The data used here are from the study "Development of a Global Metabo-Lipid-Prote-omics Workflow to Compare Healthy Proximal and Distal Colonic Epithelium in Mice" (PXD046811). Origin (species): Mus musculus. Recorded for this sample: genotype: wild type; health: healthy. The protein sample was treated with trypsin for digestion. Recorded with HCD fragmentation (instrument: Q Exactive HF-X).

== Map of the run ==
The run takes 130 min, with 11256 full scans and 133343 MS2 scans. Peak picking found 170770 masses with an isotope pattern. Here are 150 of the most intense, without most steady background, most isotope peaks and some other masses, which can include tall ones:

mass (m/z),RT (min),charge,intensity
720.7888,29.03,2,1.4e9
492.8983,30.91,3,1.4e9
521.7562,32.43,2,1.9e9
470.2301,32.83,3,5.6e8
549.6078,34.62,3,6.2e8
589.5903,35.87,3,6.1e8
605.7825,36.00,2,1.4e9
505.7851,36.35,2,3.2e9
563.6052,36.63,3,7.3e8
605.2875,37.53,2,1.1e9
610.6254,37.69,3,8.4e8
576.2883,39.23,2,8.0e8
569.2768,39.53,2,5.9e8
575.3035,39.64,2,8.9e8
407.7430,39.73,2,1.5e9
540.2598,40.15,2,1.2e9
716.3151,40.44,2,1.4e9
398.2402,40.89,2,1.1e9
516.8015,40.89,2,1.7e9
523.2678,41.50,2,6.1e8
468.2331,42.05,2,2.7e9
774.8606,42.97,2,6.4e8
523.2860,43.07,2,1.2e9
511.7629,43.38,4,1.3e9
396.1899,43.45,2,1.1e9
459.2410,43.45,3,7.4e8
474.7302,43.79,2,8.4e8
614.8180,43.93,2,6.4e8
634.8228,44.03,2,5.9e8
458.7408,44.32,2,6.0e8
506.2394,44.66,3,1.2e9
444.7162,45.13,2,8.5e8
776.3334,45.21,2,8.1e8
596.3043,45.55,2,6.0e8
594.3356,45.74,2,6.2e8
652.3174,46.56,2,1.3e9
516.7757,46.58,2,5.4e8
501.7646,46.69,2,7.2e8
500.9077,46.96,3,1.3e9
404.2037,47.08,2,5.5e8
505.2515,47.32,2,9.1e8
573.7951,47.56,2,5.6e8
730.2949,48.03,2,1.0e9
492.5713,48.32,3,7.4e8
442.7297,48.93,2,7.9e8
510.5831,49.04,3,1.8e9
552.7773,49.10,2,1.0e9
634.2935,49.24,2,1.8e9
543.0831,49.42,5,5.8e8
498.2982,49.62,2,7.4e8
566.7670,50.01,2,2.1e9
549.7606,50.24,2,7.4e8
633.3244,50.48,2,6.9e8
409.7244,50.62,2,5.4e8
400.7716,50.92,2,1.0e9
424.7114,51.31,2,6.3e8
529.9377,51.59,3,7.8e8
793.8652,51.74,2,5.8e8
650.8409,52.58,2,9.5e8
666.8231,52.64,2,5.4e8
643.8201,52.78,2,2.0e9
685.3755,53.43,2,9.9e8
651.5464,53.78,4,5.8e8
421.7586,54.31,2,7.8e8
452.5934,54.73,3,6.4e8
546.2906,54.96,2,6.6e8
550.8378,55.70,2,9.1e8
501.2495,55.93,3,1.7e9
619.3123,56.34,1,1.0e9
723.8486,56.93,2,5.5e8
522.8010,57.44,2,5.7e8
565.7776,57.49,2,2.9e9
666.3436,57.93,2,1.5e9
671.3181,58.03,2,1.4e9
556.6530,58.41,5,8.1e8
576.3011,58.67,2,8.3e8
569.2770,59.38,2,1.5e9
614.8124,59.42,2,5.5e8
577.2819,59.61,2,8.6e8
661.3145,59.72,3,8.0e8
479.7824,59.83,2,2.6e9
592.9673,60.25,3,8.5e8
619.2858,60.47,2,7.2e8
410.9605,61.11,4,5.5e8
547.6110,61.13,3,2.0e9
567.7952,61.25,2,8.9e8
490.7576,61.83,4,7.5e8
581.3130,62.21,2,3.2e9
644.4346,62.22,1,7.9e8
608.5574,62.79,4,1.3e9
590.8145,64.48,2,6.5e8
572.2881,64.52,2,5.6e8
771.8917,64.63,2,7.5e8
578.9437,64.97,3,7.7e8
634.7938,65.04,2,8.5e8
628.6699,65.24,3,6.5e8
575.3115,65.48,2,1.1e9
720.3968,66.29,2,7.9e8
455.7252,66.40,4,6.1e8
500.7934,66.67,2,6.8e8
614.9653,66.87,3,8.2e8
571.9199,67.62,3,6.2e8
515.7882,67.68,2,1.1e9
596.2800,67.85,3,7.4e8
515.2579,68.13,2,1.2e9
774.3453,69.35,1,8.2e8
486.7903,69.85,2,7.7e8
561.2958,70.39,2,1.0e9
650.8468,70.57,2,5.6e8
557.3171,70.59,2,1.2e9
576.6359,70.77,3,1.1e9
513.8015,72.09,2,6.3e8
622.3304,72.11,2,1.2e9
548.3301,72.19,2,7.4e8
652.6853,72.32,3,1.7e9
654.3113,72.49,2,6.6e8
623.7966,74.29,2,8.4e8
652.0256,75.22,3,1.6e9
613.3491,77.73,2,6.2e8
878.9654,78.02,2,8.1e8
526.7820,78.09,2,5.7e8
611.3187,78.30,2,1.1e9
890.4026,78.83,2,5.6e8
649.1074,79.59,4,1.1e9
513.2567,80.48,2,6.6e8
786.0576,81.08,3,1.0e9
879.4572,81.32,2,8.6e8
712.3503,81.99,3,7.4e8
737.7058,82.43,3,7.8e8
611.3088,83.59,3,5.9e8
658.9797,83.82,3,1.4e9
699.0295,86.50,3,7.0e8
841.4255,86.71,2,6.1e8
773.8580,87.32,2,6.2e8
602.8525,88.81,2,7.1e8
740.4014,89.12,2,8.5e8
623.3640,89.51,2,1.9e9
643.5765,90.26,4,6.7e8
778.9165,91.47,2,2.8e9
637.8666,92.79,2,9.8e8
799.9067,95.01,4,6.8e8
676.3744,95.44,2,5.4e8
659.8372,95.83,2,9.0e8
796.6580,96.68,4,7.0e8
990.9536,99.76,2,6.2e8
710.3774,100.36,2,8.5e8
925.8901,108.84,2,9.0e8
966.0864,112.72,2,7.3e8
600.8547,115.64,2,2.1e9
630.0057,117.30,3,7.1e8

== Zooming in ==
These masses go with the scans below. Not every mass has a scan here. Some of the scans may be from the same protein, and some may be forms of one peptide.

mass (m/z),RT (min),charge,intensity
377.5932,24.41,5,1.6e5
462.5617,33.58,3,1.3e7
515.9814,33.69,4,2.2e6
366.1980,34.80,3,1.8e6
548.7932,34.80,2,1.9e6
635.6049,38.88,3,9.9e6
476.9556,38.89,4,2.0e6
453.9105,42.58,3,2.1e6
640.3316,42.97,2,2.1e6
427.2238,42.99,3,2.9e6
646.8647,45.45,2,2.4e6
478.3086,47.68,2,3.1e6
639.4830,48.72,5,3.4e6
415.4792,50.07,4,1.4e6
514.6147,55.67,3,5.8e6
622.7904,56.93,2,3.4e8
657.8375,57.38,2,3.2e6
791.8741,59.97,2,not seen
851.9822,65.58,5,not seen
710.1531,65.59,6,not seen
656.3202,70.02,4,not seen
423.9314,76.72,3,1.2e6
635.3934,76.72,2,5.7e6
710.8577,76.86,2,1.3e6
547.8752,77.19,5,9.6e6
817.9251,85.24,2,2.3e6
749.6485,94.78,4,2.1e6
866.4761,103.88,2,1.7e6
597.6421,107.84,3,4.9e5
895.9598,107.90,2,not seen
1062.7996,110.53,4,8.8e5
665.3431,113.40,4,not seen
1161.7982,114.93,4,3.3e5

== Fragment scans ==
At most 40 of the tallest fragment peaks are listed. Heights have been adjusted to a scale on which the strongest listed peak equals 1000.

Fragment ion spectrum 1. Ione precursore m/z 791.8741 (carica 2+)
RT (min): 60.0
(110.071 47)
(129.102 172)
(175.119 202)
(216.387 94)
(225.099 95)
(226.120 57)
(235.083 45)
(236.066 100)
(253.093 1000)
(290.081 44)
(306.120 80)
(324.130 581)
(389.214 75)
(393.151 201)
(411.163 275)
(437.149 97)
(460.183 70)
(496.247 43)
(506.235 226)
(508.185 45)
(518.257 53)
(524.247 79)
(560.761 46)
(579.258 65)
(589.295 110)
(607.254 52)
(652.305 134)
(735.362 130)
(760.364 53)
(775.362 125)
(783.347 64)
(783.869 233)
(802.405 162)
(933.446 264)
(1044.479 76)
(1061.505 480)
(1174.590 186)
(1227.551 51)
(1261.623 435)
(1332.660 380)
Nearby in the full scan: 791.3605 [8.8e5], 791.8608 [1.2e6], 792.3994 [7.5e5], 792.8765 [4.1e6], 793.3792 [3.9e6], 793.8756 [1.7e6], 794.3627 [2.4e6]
Top candidate: no reliable match

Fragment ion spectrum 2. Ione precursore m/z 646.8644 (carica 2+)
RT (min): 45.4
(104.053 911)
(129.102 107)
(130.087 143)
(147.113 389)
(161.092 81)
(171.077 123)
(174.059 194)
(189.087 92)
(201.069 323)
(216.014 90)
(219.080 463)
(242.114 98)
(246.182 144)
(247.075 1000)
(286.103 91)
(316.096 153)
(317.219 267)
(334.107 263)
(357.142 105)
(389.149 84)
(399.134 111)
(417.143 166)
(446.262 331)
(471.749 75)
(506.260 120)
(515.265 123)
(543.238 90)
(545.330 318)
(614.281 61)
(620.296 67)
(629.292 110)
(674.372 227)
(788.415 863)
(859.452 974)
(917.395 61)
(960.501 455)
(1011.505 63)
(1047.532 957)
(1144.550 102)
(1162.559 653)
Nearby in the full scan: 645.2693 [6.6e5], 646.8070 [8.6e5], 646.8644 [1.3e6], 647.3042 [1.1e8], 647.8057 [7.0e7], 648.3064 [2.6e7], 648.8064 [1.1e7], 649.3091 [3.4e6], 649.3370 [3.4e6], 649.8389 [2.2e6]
Top candidate: [-17.0265]-QSSKVKFTSAVK
Est. probability: 90%
Protein: Protein unc-80 homolog (Unc80, Q8BLN6)
Annotation:
129.102,y1-H2O
130.087,y1-NH3
147.113,y1
171.077,a2
246.182,y2
286.103,b3
317.219,y3
Likely also present: MDSTANEVEAVK, charge 2, m/z 647.30; its peaks: b2 247.075, b3 334.107, y4 446.262, y5 545.330, y6 674.372, y7 788.415, y8 859.452, y9 960.501, y10 1047.532, y11 1162.559

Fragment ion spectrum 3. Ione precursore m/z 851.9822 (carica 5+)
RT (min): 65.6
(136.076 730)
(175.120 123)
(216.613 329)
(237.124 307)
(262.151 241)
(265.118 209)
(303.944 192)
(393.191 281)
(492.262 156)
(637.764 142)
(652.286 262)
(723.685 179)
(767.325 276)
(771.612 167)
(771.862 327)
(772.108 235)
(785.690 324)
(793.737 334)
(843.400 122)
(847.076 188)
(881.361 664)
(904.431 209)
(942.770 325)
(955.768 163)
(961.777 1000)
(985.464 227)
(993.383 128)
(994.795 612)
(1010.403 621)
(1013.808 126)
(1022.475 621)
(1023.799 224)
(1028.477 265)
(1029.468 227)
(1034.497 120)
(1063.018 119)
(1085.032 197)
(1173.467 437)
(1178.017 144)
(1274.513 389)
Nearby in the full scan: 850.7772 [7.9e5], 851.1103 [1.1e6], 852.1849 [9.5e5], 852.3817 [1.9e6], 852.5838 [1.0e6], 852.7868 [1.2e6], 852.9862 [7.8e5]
Top candidate: TRHPEMLLRPENC[+57.0215]PAQHTPIC[+57.0215]GDDGVTYENDC[+57.0215]VMSR
Est. probability: 90%
Protein: Agrin (Agrn, A2ASQ1)
Annotation:
136.076,imm. Y
175.120,y1
237.124,internal TY-CO
262.151,y2
265.118,internal TY
393.191,y3
492.262,b4
637.764,y10++
652.286,y5
723.685,b18+++
767.325,y6
793.737,b20+++
847.076,b21+++
881.361,y7
904.431,b23+++
942.770,b24+++
961.777,b25+++
993.383,y8-NH3
994.795,b26+++
1010.403,y8
1028.477,b27+++
1034.497,b17++
1085.032,b18++
1173.467,y9
1274.513,y10

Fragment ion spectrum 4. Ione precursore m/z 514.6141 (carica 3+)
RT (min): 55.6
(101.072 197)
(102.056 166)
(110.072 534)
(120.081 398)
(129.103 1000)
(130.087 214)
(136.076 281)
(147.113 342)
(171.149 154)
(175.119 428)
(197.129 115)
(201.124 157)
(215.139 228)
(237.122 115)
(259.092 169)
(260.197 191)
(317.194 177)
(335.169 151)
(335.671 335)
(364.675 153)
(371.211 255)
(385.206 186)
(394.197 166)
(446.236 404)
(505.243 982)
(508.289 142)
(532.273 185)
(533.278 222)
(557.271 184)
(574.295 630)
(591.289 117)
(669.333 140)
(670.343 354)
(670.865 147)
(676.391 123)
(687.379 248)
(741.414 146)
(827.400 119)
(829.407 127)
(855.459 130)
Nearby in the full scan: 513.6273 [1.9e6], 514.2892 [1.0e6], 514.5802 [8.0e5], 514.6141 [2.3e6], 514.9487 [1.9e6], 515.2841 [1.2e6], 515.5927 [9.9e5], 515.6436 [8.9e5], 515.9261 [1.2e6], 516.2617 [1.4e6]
Top candidate: VKELEQQLQEAAR
Est. probability: 90%
Protein: Pleckstrin homology-like domain family B member 1 (Phldb1, Q6PDH0)
Annotation:
101.072,imm. Q
102.056,imm. E
175.119,y1
317.194,y3
446.236,y4
557.271,y5-NH3
574.295,y5
687.379,y6
855.459,b7

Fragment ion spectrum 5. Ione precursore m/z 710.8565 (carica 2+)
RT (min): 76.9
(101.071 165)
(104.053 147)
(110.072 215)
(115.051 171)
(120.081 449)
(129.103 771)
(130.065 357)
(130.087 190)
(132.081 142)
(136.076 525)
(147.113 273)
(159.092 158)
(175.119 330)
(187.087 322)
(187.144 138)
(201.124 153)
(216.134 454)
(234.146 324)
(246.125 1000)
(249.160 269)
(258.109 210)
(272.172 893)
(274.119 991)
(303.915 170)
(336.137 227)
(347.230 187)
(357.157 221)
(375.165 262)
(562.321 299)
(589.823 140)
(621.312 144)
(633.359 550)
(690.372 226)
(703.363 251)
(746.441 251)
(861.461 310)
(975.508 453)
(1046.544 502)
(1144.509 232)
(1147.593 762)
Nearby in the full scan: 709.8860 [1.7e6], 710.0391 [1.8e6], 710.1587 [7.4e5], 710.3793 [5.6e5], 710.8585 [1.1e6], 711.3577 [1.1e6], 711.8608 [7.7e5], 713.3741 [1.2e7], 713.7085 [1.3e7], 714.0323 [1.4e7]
Top candidate: SWTANDIASQISK
Est. probability: 99%
Protein: H-2 class I histocompatibility antigen, D-37 alpha chain (H2-T23, P06339)
Annotation:
101.071,imm. Q
129.103,y1-H2O
130.087,y1-NH3
147.113,y1
159.092,imm. W
201.124,internal IS
216.134,y2-H2O
234.146,y2
246.125,a2
274.119,b2
347.230,y3
357.157,b3-H2O
375.165,b3
562.321,y5
633.359,y6
746.441,y7
861.461,y8
975.508,y9
1046.544,y10
1147.593,y11

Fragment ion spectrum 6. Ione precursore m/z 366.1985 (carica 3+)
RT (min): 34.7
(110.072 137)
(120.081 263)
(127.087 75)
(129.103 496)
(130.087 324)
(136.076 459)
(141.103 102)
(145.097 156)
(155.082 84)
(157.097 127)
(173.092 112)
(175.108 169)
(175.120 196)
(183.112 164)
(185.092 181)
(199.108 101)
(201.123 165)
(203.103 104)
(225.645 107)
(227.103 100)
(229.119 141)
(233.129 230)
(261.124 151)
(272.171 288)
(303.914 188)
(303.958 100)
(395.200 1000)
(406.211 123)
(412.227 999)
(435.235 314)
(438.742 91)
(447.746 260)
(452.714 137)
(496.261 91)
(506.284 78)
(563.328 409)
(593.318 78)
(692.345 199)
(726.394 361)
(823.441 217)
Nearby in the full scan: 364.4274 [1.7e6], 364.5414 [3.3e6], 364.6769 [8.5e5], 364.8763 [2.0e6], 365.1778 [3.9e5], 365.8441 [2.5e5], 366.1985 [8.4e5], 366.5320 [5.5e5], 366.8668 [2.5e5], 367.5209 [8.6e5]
Top candidate: TTAPYKYPR
Est. probability: 99%
Protein: Acyl-coenzyme A synthetase ACSM3, mitochondrial (Acsm3, Q3UNX5)
Annotation:
136.076,imm. Y
145.097,internal TA-CO
155.082,internal TA-H2O
173.092,internal TA
175.108,a2
175.120,y1
185.092,b2-H2O
203.103,b2
233.129,internal PY-CO
261.124,internal PY
272.171,y2
412.227,y6++
435.235,y3
447.746,y7++
563.328,y4
726.394,y5
823.441,y6

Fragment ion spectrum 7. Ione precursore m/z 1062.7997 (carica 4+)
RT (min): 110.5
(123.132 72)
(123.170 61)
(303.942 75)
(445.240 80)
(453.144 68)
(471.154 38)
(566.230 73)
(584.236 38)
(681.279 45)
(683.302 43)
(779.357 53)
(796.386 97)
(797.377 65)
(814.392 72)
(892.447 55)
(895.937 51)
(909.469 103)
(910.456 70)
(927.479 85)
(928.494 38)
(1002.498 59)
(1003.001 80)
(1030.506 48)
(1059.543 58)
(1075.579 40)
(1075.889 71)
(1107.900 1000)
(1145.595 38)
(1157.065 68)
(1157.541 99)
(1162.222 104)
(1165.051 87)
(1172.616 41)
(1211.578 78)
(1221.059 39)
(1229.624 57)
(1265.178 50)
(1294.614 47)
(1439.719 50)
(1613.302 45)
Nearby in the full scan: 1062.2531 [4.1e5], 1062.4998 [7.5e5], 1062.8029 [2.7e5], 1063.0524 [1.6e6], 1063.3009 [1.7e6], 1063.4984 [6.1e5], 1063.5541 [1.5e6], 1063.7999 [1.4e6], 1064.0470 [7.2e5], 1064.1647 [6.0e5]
Top candidate: ILDENGATLPPGQEGDIALQVLPERPFGLFTHYVDNPSK
Est. probability: 60%
Alternative assignments: something else (40%)
Protein: Acyl-coenzyme A synthetase ACSM3, mitochondrial (Acsm3, Q3UNX5), if the peptide is right
Annotation:
445.240,y4
796.386,b8-H2O
814.392,b8
909.469,b9-H2O
910.456,b9-NH3
927.479,b9
1002.498,y17++
1003.001,y17++ 13C
1107.900,y30+++
1145.595,y31+++
1172.616,y20++

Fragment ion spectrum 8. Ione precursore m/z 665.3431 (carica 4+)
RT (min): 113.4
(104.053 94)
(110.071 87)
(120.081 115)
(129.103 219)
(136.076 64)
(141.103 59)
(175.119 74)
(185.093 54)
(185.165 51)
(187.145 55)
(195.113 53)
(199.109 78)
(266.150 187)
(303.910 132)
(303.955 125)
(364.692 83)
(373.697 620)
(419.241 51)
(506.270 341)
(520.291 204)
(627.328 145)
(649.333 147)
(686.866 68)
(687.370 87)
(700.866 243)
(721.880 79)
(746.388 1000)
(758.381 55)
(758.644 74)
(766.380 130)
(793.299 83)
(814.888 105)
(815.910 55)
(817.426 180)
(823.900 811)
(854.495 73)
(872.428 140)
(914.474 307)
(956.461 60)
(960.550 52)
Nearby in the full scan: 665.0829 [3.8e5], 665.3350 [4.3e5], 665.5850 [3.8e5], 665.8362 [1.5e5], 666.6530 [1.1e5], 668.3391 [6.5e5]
Top candidate: unknown

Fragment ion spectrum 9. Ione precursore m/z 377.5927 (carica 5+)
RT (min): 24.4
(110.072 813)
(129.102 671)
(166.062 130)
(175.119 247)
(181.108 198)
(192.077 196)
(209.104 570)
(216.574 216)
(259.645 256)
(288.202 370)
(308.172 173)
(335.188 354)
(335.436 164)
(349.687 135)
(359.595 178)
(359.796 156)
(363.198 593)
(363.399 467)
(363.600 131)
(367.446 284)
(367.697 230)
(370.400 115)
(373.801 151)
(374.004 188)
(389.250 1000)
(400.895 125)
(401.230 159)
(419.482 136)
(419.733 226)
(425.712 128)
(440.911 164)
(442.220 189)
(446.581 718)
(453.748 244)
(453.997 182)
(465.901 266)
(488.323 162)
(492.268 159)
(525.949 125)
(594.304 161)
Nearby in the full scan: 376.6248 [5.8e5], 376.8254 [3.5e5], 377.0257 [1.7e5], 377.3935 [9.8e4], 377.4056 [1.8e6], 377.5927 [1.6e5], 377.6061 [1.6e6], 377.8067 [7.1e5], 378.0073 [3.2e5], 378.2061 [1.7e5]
Top candidate: AHVTHHPRSEDEVTLR
Est. probability: 90%
Protein: H-2 class I histocompatibility antigen, D-37 alpha chain (H2-T23, P06339)
Annotation:
110.072,imm. H
175.119,y1
181.108,a2
209.104,b2
288.202,y2
308.172,b3
389.250,y3
488.323,y4

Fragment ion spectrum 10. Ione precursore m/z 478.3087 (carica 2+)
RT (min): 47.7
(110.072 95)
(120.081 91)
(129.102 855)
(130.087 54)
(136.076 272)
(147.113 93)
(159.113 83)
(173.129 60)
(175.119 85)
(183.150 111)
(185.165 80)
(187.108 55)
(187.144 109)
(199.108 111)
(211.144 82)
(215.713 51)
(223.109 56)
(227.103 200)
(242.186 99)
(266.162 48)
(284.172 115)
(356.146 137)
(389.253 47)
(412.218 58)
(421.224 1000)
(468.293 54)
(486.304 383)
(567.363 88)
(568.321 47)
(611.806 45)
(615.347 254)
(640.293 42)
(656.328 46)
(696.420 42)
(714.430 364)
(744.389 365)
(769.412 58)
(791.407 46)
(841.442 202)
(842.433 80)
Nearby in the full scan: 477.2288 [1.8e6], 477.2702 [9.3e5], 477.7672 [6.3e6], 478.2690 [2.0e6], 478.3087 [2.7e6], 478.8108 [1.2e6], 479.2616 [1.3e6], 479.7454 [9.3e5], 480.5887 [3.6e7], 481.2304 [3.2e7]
Top candidate: LKFVALHK
Est. probability: 99%
Protein: Golgi resident protein GCP60 (Acbd3, Q8BMP6)
Annotation:
110.072,imm. H
120.081,imm. F
129.102,y1-H2O
130.087,y1-NH3
147.113,y1
242.186,b2
266.162,y2-H2O
284.172,y2
389.253,b3
468.293,y4
567.363,y5
714.430,y6

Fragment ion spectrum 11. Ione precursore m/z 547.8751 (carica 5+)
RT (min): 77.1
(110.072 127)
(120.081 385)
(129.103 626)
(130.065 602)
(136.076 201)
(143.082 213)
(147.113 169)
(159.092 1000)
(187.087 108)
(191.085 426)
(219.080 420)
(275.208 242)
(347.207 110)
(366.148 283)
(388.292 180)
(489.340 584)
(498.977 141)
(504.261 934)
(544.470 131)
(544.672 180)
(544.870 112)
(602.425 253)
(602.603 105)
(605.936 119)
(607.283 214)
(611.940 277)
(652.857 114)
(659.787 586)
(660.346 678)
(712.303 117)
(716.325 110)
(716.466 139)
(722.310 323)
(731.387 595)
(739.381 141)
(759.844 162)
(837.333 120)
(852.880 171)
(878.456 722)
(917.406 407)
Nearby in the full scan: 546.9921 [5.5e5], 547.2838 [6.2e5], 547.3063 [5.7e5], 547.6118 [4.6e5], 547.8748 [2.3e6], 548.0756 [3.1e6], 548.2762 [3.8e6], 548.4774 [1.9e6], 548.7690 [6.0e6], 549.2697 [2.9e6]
Top candidate: no confident match

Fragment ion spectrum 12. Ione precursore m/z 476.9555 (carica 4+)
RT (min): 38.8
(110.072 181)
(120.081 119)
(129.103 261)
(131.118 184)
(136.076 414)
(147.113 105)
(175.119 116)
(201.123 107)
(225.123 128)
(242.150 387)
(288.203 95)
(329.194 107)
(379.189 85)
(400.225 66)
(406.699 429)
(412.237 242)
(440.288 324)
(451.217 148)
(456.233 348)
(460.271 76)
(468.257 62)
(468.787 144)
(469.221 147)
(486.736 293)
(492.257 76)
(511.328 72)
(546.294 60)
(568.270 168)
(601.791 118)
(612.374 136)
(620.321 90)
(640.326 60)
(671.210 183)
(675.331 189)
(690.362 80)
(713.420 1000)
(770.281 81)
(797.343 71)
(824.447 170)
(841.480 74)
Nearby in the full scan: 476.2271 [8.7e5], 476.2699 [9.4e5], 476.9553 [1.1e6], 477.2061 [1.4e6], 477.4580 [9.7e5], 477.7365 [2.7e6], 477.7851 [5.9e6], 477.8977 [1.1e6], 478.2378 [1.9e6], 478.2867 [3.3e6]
Top candidate: DC[+57.0215]HEEVYAGSHQYPGR
Est. probability: 99%
Protein: Golgi resident protein GCP60 (Acbd3, Q8BMP6)
Annotation:
110.072,imm. H
136.076,imm. Y
175.119,y1
329.194,y3
379.189,y6++
451.217,y8++
486.736,y9++
492.257,y4
568.270,y10++
620.321,y5
671.210,b5
770.281,b6

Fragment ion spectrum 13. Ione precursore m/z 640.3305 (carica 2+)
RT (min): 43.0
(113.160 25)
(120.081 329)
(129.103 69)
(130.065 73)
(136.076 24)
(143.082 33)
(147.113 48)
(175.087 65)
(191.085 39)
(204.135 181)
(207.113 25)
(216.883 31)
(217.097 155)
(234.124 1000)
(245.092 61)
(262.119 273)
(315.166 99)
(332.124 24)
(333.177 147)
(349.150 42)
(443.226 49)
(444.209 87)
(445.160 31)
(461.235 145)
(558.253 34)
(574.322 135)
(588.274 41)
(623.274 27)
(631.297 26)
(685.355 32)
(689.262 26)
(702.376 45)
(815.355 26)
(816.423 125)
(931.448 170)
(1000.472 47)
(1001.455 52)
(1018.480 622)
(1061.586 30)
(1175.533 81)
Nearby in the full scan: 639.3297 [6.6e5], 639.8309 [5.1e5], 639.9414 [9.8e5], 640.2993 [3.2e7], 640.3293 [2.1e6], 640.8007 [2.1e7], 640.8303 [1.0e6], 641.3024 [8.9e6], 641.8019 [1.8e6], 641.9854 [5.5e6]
Top candidate: SMSSLQIKEEK
Est. probability: 60%
Alternative assignments: KETTTWISEGK (15%); something else (25%)
The evidence is split between these peptides.
Protein: ATP-dependent RNA helicase DDX19A (Ddx19a, Q61655), if the peptide is right
Annotation (best match):
129.103,y1-H2O
147.113,y1
191.085,a2
1061.586,y9
Likely also present: NFSDNQLQEGK, charge 2, m/z 640.30; its peaks: y2 204.135, b2 262.119, y3 333.177, b3 349.150, y4 461.235, y5 574.322, y6 702.376, y7 816.423, y8 931.448, y9 1018.480

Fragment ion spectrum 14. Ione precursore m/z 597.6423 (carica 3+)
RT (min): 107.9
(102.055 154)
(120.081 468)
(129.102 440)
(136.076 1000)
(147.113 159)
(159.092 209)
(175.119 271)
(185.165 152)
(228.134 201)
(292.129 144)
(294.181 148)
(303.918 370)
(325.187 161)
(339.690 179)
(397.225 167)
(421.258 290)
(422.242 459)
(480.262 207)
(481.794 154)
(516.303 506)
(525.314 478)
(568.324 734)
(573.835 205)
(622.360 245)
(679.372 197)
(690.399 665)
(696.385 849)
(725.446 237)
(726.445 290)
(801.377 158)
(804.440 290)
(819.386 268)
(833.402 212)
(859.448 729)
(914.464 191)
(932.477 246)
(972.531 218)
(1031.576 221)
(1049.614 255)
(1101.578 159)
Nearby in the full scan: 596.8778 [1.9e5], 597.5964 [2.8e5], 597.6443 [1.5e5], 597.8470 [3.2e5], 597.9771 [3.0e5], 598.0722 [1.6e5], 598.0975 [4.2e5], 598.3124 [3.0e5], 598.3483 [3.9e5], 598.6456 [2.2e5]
Top candidate: EKTSPFELYQFFVR
Est. probability: 99%
Protein: Tyrosine--tRNA ligase, mitochondrial (Yars2, Q8BYL4)
Annotation:
102.055,a1
120.081,imm. F
136.076,imm. Y
175.119,y1
292.129,internal YQ
421.258,y3
568.324,y4
696.385,y5
801.377,b7-H2O
819.386,b7
859.448,y6
914.464,b8-H2O
932.477,b8
972.531,y7
1101.578,y8
Likely also present: SKVGHILNLSPPLNLNPLWFK, charge 4, m/z 597.60; its peaks: y1 147.113, y2 294.181, y3 480.262, y5 690.399, y6 804.440, y8 1031.576, b10 1049.614

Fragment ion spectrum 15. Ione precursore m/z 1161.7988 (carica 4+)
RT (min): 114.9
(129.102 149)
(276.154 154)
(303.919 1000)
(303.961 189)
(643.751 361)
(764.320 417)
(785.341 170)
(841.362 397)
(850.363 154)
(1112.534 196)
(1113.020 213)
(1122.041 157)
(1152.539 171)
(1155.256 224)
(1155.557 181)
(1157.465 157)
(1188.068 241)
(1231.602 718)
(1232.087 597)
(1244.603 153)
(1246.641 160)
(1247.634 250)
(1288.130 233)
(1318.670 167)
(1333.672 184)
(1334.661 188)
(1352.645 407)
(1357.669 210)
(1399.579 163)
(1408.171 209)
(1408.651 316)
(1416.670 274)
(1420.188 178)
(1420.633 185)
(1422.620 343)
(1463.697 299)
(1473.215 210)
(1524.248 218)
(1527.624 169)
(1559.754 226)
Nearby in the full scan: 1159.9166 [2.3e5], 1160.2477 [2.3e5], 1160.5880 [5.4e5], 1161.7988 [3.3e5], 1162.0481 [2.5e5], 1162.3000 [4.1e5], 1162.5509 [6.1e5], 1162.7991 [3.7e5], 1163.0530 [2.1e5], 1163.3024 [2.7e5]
Top candidate: MEENQHSTAEELQATLQELSDQQQMVQELTAENEKLVDEK
Est. probability: 90%
Protein: Cytospin-B (Specc1, Q5SXY1)
Annotation:
129.102,y1-H2O
276.154,y2
643.751,b11++
764.320,b13++
841.362,b15-H2O++
850.363,b15++
1122.041,y19-NH3++
1157.465,b10
1188.068,y20++
1231.602,y21++
1288.130,y22++
1352.645,y23++
1399.579,b12
1408.171,y24-NH3++
1416.670,y24++
1473.215,y25++
1527.624,b13

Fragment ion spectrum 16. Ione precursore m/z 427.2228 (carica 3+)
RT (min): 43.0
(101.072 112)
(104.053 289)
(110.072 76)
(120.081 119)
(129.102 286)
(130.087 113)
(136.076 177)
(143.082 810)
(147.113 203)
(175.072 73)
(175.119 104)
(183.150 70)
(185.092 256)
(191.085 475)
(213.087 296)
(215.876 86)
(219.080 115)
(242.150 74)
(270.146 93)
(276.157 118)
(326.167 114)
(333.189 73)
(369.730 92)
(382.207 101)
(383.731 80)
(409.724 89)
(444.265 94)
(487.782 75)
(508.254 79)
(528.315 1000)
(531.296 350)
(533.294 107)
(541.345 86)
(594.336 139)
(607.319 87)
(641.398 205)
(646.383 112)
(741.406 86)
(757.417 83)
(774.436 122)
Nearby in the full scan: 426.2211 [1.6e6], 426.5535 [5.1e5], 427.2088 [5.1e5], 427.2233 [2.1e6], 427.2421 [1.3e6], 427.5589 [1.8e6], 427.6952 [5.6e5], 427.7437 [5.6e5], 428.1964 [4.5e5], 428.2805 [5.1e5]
Top candidate: SMSSLQIKEEK
Est. probability: 99%
Protein: ATP-dependent RNA helicase DDX19A (Ddx19a, Q61655)
Annotation:
101.072,imm. Q
104.053,imm. M
129.102,y1-H2O
130.087,y1-NH3
147.113,y1
191.085,a2
219.080,b2
276.157,y2
444.265,y7++
487.782,y8++
531.296,y9++
533.294,y4
646.383,y5
757.417,y6-NH3
774.436,y6

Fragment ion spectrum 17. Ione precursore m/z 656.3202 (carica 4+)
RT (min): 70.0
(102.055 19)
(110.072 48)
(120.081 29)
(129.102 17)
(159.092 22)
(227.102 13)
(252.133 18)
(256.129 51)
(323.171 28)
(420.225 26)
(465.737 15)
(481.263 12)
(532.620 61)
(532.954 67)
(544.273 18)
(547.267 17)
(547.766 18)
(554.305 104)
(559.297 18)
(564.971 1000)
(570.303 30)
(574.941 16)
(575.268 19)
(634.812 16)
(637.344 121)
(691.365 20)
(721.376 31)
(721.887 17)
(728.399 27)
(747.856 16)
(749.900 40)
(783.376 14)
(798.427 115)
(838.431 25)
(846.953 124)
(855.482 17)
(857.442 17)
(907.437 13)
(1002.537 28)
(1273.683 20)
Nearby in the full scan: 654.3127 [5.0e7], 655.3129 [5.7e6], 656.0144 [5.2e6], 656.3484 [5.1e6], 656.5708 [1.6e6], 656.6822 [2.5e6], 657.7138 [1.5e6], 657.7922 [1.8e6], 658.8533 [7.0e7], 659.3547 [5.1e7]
Top candidate: THTENSEKVLEPEAAEEALENGPK
Est. probability: 90%
Protein: Golgi resident protein GCP60 (Acbd3, Q8BMP6)
Annotation:
102.055,imm. E
110.072,imm. H
129.102,y1-H2O
544.273,y5
634.812,b11++
728.399,y7
747.856,b13++
783.376,b14++
857.442,y8
Likely also present: SSVPPGPAPPLQFHPQGPR, charge 3, m/z 656.02; its peaks: y5 554.305, y6 691.365, y7 838.431, y11 1273.683

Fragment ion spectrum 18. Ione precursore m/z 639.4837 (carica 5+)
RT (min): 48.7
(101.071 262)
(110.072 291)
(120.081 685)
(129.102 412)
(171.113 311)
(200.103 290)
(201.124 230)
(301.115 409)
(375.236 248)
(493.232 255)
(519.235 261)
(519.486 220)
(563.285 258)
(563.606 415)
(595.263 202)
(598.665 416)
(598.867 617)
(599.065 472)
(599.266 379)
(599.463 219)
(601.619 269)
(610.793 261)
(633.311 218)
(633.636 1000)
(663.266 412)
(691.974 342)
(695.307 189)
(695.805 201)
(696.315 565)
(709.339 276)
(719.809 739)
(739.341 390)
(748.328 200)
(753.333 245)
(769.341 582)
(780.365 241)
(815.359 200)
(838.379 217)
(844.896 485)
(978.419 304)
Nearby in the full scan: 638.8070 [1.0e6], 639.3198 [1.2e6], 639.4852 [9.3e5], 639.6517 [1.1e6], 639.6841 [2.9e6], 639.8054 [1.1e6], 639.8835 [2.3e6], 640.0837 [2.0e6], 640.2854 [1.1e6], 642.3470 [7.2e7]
Top candidate: FGPTC[+57.0215]ADEKNPC[+57.0215]QPNPC[+57.0215]HGSAPC[+57.0215]HVLSR
Est. probability: 60%
Alternative assignments: something else (40%)
Protein: Agrin (Agrn, A2ASQ1), if the peptide is right
Annotation:
101.071,imm. Q
110.072,imm. H
120.081,imm. F
375.236,y3
493.232,y13+++
563.606,y15+++
598.665,y26^5
598.867,y26^5 13C
599.065,y26^5 13C2
599.266,y26^5 13C3
610.793,y11++
663.266,internal PNPC[+57.0215]HG
691.974,y18+++
739.341,y13++
844.896,y15++

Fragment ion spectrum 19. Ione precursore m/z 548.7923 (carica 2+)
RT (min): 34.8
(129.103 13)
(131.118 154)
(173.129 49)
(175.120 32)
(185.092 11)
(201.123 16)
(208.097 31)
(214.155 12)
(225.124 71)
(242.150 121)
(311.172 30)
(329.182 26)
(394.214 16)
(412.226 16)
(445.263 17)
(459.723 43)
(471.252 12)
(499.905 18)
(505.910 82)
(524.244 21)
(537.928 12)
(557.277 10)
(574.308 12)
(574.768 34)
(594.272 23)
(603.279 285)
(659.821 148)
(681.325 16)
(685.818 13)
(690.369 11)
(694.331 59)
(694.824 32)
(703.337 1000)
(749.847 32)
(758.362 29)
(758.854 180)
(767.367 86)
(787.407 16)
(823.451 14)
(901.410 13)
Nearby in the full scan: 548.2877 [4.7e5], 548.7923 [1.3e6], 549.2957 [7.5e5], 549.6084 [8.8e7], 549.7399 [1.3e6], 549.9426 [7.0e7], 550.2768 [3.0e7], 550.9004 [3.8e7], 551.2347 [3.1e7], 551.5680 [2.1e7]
The same neutral mass as scan 6, in a different charge state and at about the same time. Shared peaks include scan 6's y1, y6 and y6++.
Top candidate: TTAPYKYPR
Est. probability: 90%
Protein: Acyl-coenzyme A synthetase ACSM3, mitochondrial (Acsm3, Q3UNX5)
Annotation:
175.120,y1
185.092,b2-H2O
412.226,y6++
823.451,y6

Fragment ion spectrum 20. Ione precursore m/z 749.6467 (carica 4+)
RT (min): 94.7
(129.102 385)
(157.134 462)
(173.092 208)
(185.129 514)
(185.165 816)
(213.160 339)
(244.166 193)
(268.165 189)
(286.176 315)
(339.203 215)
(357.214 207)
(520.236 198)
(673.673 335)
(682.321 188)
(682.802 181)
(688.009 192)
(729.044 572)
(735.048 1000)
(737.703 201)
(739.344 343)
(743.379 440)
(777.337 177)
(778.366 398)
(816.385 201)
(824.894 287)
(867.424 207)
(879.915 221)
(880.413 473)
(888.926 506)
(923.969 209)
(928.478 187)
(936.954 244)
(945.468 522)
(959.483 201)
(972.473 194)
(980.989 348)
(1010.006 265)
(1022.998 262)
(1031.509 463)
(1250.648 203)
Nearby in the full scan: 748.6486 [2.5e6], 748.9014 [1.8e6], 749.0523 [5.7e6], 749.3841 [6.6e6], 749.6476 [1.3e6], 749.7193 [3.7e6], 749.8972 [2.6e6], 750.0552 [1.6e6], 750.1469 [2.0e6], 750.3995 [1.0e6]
Top candidate: VLGESPVPHTMLNLKEPLYVGGAPDFSK
Est. probability: 60%
Alternative assignments: something else (40%)
Protein: a variant or close relative of Agrin (Agrn, A2ASQ1), if the peptide is right
Annotation:
129.102,y1-H2O
185.165,a2
213.160,b2
778.366,y8
928.478,y26+++
1250.648,y12

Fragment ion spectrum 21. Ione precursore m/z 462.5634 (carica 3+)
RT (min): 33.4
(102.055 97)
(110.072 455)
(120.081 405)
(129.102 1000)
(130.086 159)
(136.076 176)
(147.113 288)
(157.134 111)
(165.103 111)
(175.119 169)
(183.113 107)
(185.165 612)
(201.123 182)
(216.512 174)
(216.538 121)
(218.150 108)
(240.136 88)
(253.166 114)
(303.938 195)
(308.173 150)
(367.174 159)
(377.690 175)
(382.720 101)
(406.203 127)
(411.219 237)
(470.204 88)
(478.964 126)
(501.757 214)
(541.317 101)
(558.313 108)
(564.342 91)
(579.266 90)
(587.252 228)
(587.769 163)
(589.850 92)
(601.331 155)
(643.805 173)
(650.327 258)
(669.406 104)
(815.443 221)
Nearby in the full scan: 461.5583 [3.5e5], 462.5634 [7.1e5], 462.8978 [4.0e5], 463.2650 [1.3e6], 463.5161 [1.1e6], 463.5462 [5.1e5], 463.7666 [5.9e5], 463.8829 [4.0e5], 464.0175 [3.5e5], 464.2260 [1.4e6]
Top candidate: none found

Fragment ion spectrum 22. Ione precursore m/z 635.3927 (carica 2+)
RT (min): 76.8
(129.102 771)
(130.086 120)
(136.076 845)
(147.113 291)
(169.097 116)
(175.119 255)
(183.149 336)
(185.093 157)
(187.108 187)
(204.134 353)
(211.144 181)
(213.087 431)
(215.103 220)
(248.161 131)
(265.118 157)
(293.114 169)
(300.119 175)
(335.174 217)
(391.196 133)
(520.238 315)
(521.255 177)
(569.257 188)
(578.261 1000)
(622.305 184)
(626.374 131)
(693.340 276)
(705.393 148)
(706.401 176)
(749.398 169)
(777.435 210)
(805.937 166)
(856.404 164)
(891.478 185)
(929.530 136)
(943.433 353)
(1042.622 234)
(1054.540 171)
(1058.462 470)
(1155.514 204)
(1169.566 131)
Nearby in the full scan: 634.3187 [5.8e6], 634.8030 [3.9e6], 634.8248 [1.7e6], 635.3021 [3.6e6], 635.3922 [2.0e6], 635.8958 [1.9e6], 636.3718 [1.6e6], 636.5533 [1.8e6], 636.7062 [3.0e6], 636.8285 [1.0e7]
Top candidate: KVLAIELENLK
Est. probability: 90%
Protein: Shootin-1 (Shtn1, Q8K2Q9)
Annotation:
129.102,y1-H2O
130.086,y1-NH3
147.113,y1
211.144,b2-NH3
929.530,y8
1042.622,y9
Likely also present: LPDSYATWMGK, charge 2, m/z 634.80; its peaks: y2 204.134, y3 335.174, y4 521.255, y5 622.305, y6 693.340, y7 856.404, y8 943.433, y9 1058.462, y10 1155.514

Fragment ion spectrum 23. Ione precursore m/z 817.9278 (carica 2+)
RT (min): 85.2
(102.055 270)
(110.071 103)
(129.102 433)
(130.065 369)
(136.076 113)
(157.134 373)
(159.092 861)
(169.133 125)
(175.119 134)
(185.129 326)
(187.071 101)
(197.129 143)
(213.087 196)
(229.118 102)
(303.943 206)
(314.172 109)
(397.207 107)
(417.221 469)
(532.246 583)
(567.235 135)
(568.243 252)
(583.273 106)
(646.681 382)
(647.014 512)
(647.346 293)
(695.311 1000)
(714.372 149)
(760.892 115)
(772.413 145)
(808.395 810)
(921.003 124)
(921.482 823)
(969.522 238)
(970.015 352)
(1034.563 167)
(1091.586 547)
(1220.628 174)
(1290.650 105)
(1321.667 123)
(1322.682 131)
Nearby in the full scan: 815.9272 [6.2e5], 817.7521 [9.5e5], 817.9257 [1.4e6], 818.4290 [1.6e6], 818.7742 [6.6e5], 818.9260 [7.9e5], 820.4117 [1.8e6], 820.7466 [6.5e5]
Top candidate: ALETEGLLLYN[+0.9840]GNAR
Est. probability: 99%
Protein: Agrin (Agrn, A2ASQ1)
Annotation:
102.055,imm. E
136.076,imm. Y
157.134,a2
175.119,y1
185.129,b2
187.071,internal EG
314.172,b3
397.207,b4-H2O
417.221,y4
532.246,y5
583.273,b6-H2O
695.311,y6
714.372,b7
808.395,y7
921.482,y8
1034.563,y9
1091.586,y10
1220.628,y11
1321.667,y12

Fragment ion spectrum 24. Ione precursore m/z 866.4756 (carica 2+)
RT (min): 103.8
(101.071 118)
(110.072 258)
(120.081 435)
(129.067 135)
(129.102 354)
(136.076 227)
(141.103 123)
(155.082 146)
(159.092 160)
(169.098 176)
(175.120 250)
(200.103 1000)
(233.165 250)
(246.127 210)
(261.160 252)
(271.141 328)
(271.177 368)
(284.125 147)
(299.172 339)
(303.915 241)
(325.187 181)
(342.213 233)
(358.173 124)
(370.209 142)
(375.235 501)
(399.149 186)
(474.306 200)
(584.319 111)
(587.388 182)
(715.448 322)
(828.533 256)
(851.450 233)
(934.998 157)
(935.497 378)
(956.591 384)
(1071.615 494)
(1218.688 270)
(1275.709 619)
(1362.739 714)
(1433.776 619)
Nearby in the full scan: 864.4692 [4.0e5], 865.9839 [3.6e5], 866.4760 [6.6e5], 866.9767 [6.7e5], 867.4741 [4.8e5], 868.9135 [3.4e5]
Top candidate: GAAVASGFDGAIQLVSLR
Est. probability: 99%
Protein: Agrin (Agrn, A2ASQ1)
Annotation:
101.071,a2
120.081,imm. F
129.067,b2
175.120,y1
200.103,b3
271.177,y2-NH3
299.172,b4
342.213,a5
370.209,b5
375.235,y3
474.306,y4
587.388,y5
715.448,y6
828.533,y7
956.591,y9
1071.615,y10
1218.688,y11
1275.709,y12
1362.739,y13
1433.776,y14

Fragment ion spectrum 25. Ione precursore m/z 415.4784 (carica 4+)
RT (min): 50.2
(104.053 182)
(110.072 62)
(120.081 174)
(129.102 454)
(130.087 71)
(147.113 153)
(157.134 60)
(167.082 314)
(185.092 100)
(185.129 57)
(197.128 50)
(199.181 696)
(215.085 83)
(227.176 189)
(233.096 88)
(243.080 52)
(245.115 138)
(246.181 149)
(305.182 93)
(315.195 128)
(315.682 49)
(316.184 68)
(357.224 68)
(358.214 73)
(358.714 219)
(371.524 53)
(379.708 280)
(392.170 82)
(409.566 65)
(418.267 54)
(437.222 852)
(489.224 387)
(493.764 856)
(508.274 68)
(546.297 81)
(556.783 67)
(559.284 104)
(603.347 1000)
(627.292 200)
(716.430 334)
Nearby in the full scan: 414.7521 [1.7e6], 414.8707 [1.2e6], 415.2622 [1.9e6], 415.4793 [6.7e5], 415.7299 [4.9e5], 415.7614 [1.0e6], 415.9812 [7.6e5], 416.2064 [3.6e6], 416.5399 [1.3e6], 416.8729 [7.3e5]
Top candidate: IKPGSMGKPSPAFDVK
Est. probability: 60%
Alternative assignments: something else (40%)
Protein: Acyl-coenzyme A synthetase ACSM3, mitochondrial (Acsm3, Q3UNX5), if the peptide is right
Annotation:
104.053,imm. M
120.081,imm. F
129.102,y1-H2O
130.087,y1-NH3
147.113,y1
246.181,y2
508.274,y4
Likely also present: LLGQISAK, charge 2, m/z 415.26; its peaks: b2 227.176, y3 305.182, y4 418.267, y6 603.347, y7 716.430

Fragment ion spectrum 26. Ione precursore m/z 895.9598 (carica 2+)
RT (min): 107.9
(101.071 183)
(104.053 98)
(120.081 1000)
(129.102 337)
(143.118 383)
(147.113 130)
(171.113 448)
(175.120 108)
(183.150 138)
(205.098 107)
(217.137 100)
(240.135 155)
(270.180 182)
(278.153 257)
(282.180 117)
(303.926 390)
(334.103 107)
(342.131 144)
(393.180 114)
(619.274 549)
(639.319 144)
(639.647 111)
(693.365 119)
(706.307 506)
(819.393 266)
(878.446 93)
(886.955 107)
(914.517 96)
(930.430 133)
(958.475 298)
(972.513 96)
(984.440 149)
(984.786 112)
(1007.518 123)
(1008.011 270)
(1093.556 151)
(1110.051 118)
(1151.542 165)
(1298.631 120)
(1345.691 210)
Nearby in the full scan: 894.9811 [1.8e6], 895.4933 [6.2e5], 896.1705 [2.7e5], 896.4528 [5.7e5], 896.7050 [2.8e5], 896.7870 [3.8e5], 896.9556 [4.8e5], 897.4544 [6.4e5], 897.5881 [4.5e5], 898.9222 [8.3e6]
The same neutral mass as scan 14, in a different charge state and at about the same time. Shared peaks include that scan's b7, y1 and y7.
Top candidate: EKTSPFELYQFFVR
Est. probability: 60%
Alternative assignments: something else (40%)
Protein: Tyrosine--tRNA ligase, mitochondrial (Yars2, Q8BYL4), if the peptide is right
Annotation:
101.071,imm. Q
120.081,imm. F
175.120,y1
240.135,b2-H2O
819.393,b7
886.955,precursor-H2O++
972.513,y7
1345.691,y10

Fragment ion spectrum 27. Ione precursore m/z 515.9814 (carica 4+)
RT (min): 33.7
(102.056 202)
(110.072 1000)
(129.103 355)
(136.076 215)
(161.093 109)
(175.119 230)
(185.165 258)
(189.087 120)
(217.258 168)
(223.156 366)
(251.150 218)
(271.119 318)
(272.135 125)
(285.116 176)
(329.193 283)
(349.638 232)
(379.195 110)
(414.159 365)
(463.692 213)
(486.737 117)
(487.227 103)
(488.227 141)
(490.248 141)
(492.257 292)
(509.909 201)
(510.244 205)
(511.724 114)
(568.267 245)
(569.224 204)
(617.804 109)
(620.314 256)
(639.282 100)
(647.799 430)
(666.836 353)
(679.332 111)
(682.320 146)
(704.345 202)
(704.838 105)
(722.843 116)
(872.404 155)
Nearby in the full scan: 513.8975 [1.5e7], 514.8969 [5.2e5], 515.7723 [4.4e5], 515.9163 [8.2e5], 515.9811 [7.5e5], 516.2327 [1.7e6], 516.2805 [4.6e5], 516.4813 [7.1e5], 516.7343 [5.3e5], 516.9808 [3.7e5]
Relative to scan 12, this peptide measures about 156.10 Da heavier. Shared peaks include scan 12's y1, y3, y4, y5, y6++, y9++ and y10++.
Top candidate: RDC[+57.0215]HEEVYAGSHQYPGR
Est. probability: 99%
Protein: Golgi resident protein GCP60 (Acbd3, Q8BMP6)
Annotation:
102.056,imm. E
110.072,imm. H
136.076,imm. Y
175.119,y1
272.135,b2
285.116,b4++
329.193,y3
349.638,b5++
379.195,y6++
414.159,b6++
463.692,b7++
486.737,y9++
492.257,y4
511.724,precursor-NH3++++
568.267,y10++
569.224,b4
617.804,y11++
620.314,y5
682.320,y12++

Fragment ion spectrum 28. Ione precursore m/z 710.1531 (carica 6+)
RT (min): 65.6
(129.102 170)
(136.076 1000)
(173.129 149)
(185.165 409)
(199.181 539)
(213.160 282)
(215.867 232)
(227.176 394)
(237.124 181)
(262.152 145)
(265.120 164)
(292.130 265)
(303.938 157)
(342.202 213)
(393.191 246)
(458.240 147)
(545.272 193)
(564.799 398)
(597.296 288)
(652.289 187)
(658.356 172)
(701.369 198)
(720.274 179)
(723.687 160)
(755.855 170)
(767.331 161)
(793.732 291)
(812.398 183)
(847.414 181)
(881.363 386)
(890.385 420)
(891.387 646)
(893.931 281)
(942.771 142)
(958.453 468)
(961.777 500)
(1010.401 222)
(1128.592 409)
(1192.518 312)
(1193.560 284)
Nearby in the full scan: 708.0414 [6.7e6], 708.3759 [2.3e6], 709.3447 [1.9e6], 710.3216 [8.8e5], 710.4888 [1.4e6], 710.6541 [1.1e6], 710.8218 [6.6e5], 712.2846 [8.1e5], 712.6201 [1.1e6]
Same neutral mass as scan 3, at another charge and at about the same time. Shared peaks include that scan's b20+++, b24+++, b25+++, y2, y3, y5, y7 and y8.
Top candidate: TRHPEMLLRPENC[+57.0215]PAQHTPIC[+57.0215]GDDGVTYENDC[+57.0215]VMSR
Est. probability: 90%
Protein: Agrin (Agrn, A2ASQ1)
Annotation:
136.076,imm. Y
262.152,y2
393.191,y3
652.289,y5
723.687,b18+++
793.732,b20+++
847.414,b7-H2O
881.363,y7
942.771,b24+++
961.777,b25+++
1010.401,y8

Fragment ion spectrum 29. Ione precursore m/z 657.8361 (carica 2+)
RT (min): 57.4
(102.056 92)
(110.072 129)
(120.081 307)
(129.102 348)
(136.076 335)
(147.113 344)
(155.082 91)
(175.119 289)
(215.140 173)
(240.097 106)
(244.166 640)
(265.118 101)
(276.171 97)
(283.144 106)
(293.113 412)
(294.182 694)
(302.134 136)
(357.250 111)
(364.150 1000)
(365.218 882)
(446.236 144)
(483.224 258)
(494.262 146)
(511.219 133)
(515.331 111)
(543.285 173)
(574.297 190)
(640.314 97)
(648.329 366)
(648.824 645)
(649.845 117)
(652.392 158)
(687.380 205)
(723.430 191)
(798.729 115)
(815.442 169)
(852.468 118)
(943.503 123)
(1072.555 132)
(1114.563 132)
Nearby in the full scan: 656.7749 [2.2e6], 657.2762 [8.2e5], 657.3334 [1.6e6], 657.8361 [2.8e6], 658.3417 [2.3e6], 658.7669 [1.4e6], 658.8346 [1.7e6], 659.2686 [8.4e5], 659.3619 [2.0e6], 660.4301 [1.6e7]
Against scan 4, the neutral mass is about 227.16 Da lighter. Shared peaks include that scan's y1, y4, y5 and y6.
Top candidate: ELEQQLQEAAR
Est. probability: 99%
Protein: Pleckstrin homology-like domain family B member 1 (Phldb1, Q6PDH0)
Annotation:
102.056,a1
175.119,y1
215.140,a2
446.236,y4
574.297,y5
648.824,precursor-H2O++
687.380,y6
815.442,y7
943.503,y8
1072.555,y9

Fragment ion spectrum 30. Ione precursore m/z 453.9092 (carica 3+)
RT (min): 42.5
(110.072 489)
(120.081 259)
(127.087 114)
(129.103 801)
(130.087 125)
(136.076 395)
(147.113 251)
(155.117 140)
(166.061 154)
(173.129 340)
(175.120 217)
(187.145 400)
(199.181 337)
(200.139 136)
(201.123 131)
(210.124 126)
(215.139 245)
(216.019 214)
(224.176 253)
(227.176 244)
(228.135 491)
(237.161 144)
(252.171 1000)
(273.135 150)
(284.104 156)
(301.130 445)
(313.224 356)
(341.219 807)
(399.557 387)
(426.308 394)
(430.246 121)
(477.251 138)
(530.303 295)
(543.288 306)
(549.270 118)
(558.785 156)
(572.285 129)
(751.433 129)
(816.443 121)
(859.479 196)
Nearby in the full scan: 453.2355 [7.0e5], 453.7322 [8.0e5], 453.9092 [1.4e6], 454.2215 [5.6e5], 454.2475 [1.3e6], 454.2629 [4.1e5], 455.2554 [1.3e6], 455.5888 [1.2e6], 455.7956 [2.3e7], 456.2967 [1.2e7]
Top candidate: YHSLTGGRPFPK
Est. probability: 90%
Protein: Pleckstrin homology-like domain family B member 1 (Phldb1, Q6PDH0)
Annotation:
110.072,imm. H
120.081,imm. F
129.103,y1-H2O
130.087,y1-NH3
136.076,imm. Y
147.113,y1
273.135,a2
301.130,b2
399.557,y11+++
430.246,y8++
530.303,y10++
558.785,b10++
859.479,y8

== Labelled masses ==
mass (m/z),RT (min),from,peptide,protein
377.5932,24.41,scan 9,AHVTHHPRSEDEVTLR,H2-T23
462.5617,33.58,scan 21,not assigned,-
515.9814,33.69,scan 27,RDC[+57.0215]HEEVYAGSHQYPGR,Acbd3
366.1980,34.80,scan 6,TTAPYKYPR,Acsm3
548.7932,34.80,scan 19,TTAPYKYPR,Acsm3
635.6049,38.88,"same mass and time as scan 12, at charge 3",DC[+57.0215]HEEVYAGSHQYPGR,Acbd3
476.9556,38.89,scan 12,DC[+57.0215]HEEVYAGSHQYPGR,Acbd3
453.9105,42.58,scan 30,YHSLTGGRPFPK,Phldb1
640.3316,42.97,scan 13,SMSSLQIKEEK (uncertain),"Ddx19a, if the peptide is right"
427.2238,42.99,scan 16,SMSSLQIKEEK,Ddx19a
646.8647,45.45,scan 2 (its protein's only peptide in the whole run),[-17.0265]-QSSKVKFTSAVK,Unc80 (rests on one peptide)
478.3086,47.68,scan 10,LKFVALHK,Acbd3
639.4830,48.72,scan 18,FGPTC[+57.0215]ADEKNPC[+57.0215]QPNPC[+57.0215]HGSAPC[+57.0215]HVLSR (uncertain),"Agrn, if the peptide is right"
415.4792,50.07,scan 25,IKPGSMGKPSPAFDVK (uncertain),"Acsm3, if the peptide is right"
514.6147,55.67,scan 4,VKELEQQLQEAAR,Phldb1
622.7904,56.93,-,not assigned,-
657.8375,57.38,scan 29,ELEQQLQEAAR,Phldb1
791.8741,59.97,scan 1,not assigned,-
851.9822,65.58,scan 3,TRHPEMLLRPENC[+57.0215]PAQHTPIC[+57.0215]GDDGVTYENDC[+57.0215]VMSR,Agrn
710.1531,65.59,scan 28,TRHPEMLLRPENC[+57.0215]PAQHTPIC[+57.0215]GDDGVTYENDC[+57.0215]VMSR,Agrn
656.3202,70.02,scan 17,THTENSEKVLEPEAAEEALENGPK,Acbd3
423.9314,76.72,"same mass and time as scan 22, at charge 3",KVLAIELENLK,Shtn1
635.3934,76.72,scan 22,KVLAIELENLK,Shtn1
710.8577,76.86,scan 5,SWTANDIASQISK,H2-T23
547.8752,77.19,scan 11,not assigned,-
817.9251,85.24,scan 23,ALETEGLLLYN[+0.9840]GNAR,Agrn
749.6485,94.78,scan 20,VLGESPVPHTMLNLKEPLYVGGAPDFSK (uncertain),"a variant or close relative of Agrn, if the peptide is right"
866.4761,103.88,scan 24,GAAVASGFDGAIQLVSLR,Agrn
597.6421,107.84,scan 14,EKTSPFELYQFFVR,Yars2
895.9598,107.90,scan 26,EKTSPFELYQFFVR (uncertain),"Yars2, if the peptide is right"
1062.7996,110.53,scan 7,ILDENGATLPPGQEGDIALQVLPERPFGLFTHYVDNPSK (uncertain),"Acsm3, if the peptide is right"
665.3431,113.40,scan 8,not assigned,-
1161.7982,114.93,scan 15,MEENQHSTAEELQATLQELSDQQQMVQELTAENEKLVDEK,Specc1

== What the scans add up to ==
- Scans 3, 23, 24 and 28: 3 peptides of Agrin (Agrn, A2ASQ1). These scans cover residues 232-267, 1284-1298 and 1663-1680 of its 1950 residues. Scans 18 and 20 may belong here too.
- Scans 4, 29 and 30: 3 peptides of Pleckstrin homology-like domain family B member 1 (Phldb1, Q6PDH0). These scans cover residues 739-751 and 899-910 of its 1371 residues.
- Scans 5 and 9: 2 peptides of H-2 class I histocompatibility antigen, D-37 alpha chain (H2-T23, P06339). These scans cover residues 152-164 and 207-222 of its 357 residues.
- Scans 10, 12, 17 and 27: 4 peptides of Golgi resident protein GCP60 (Acbd3, Q8BMP6). These scans cover residues 107-114, 337-360 and 482-498 of its 525 residues.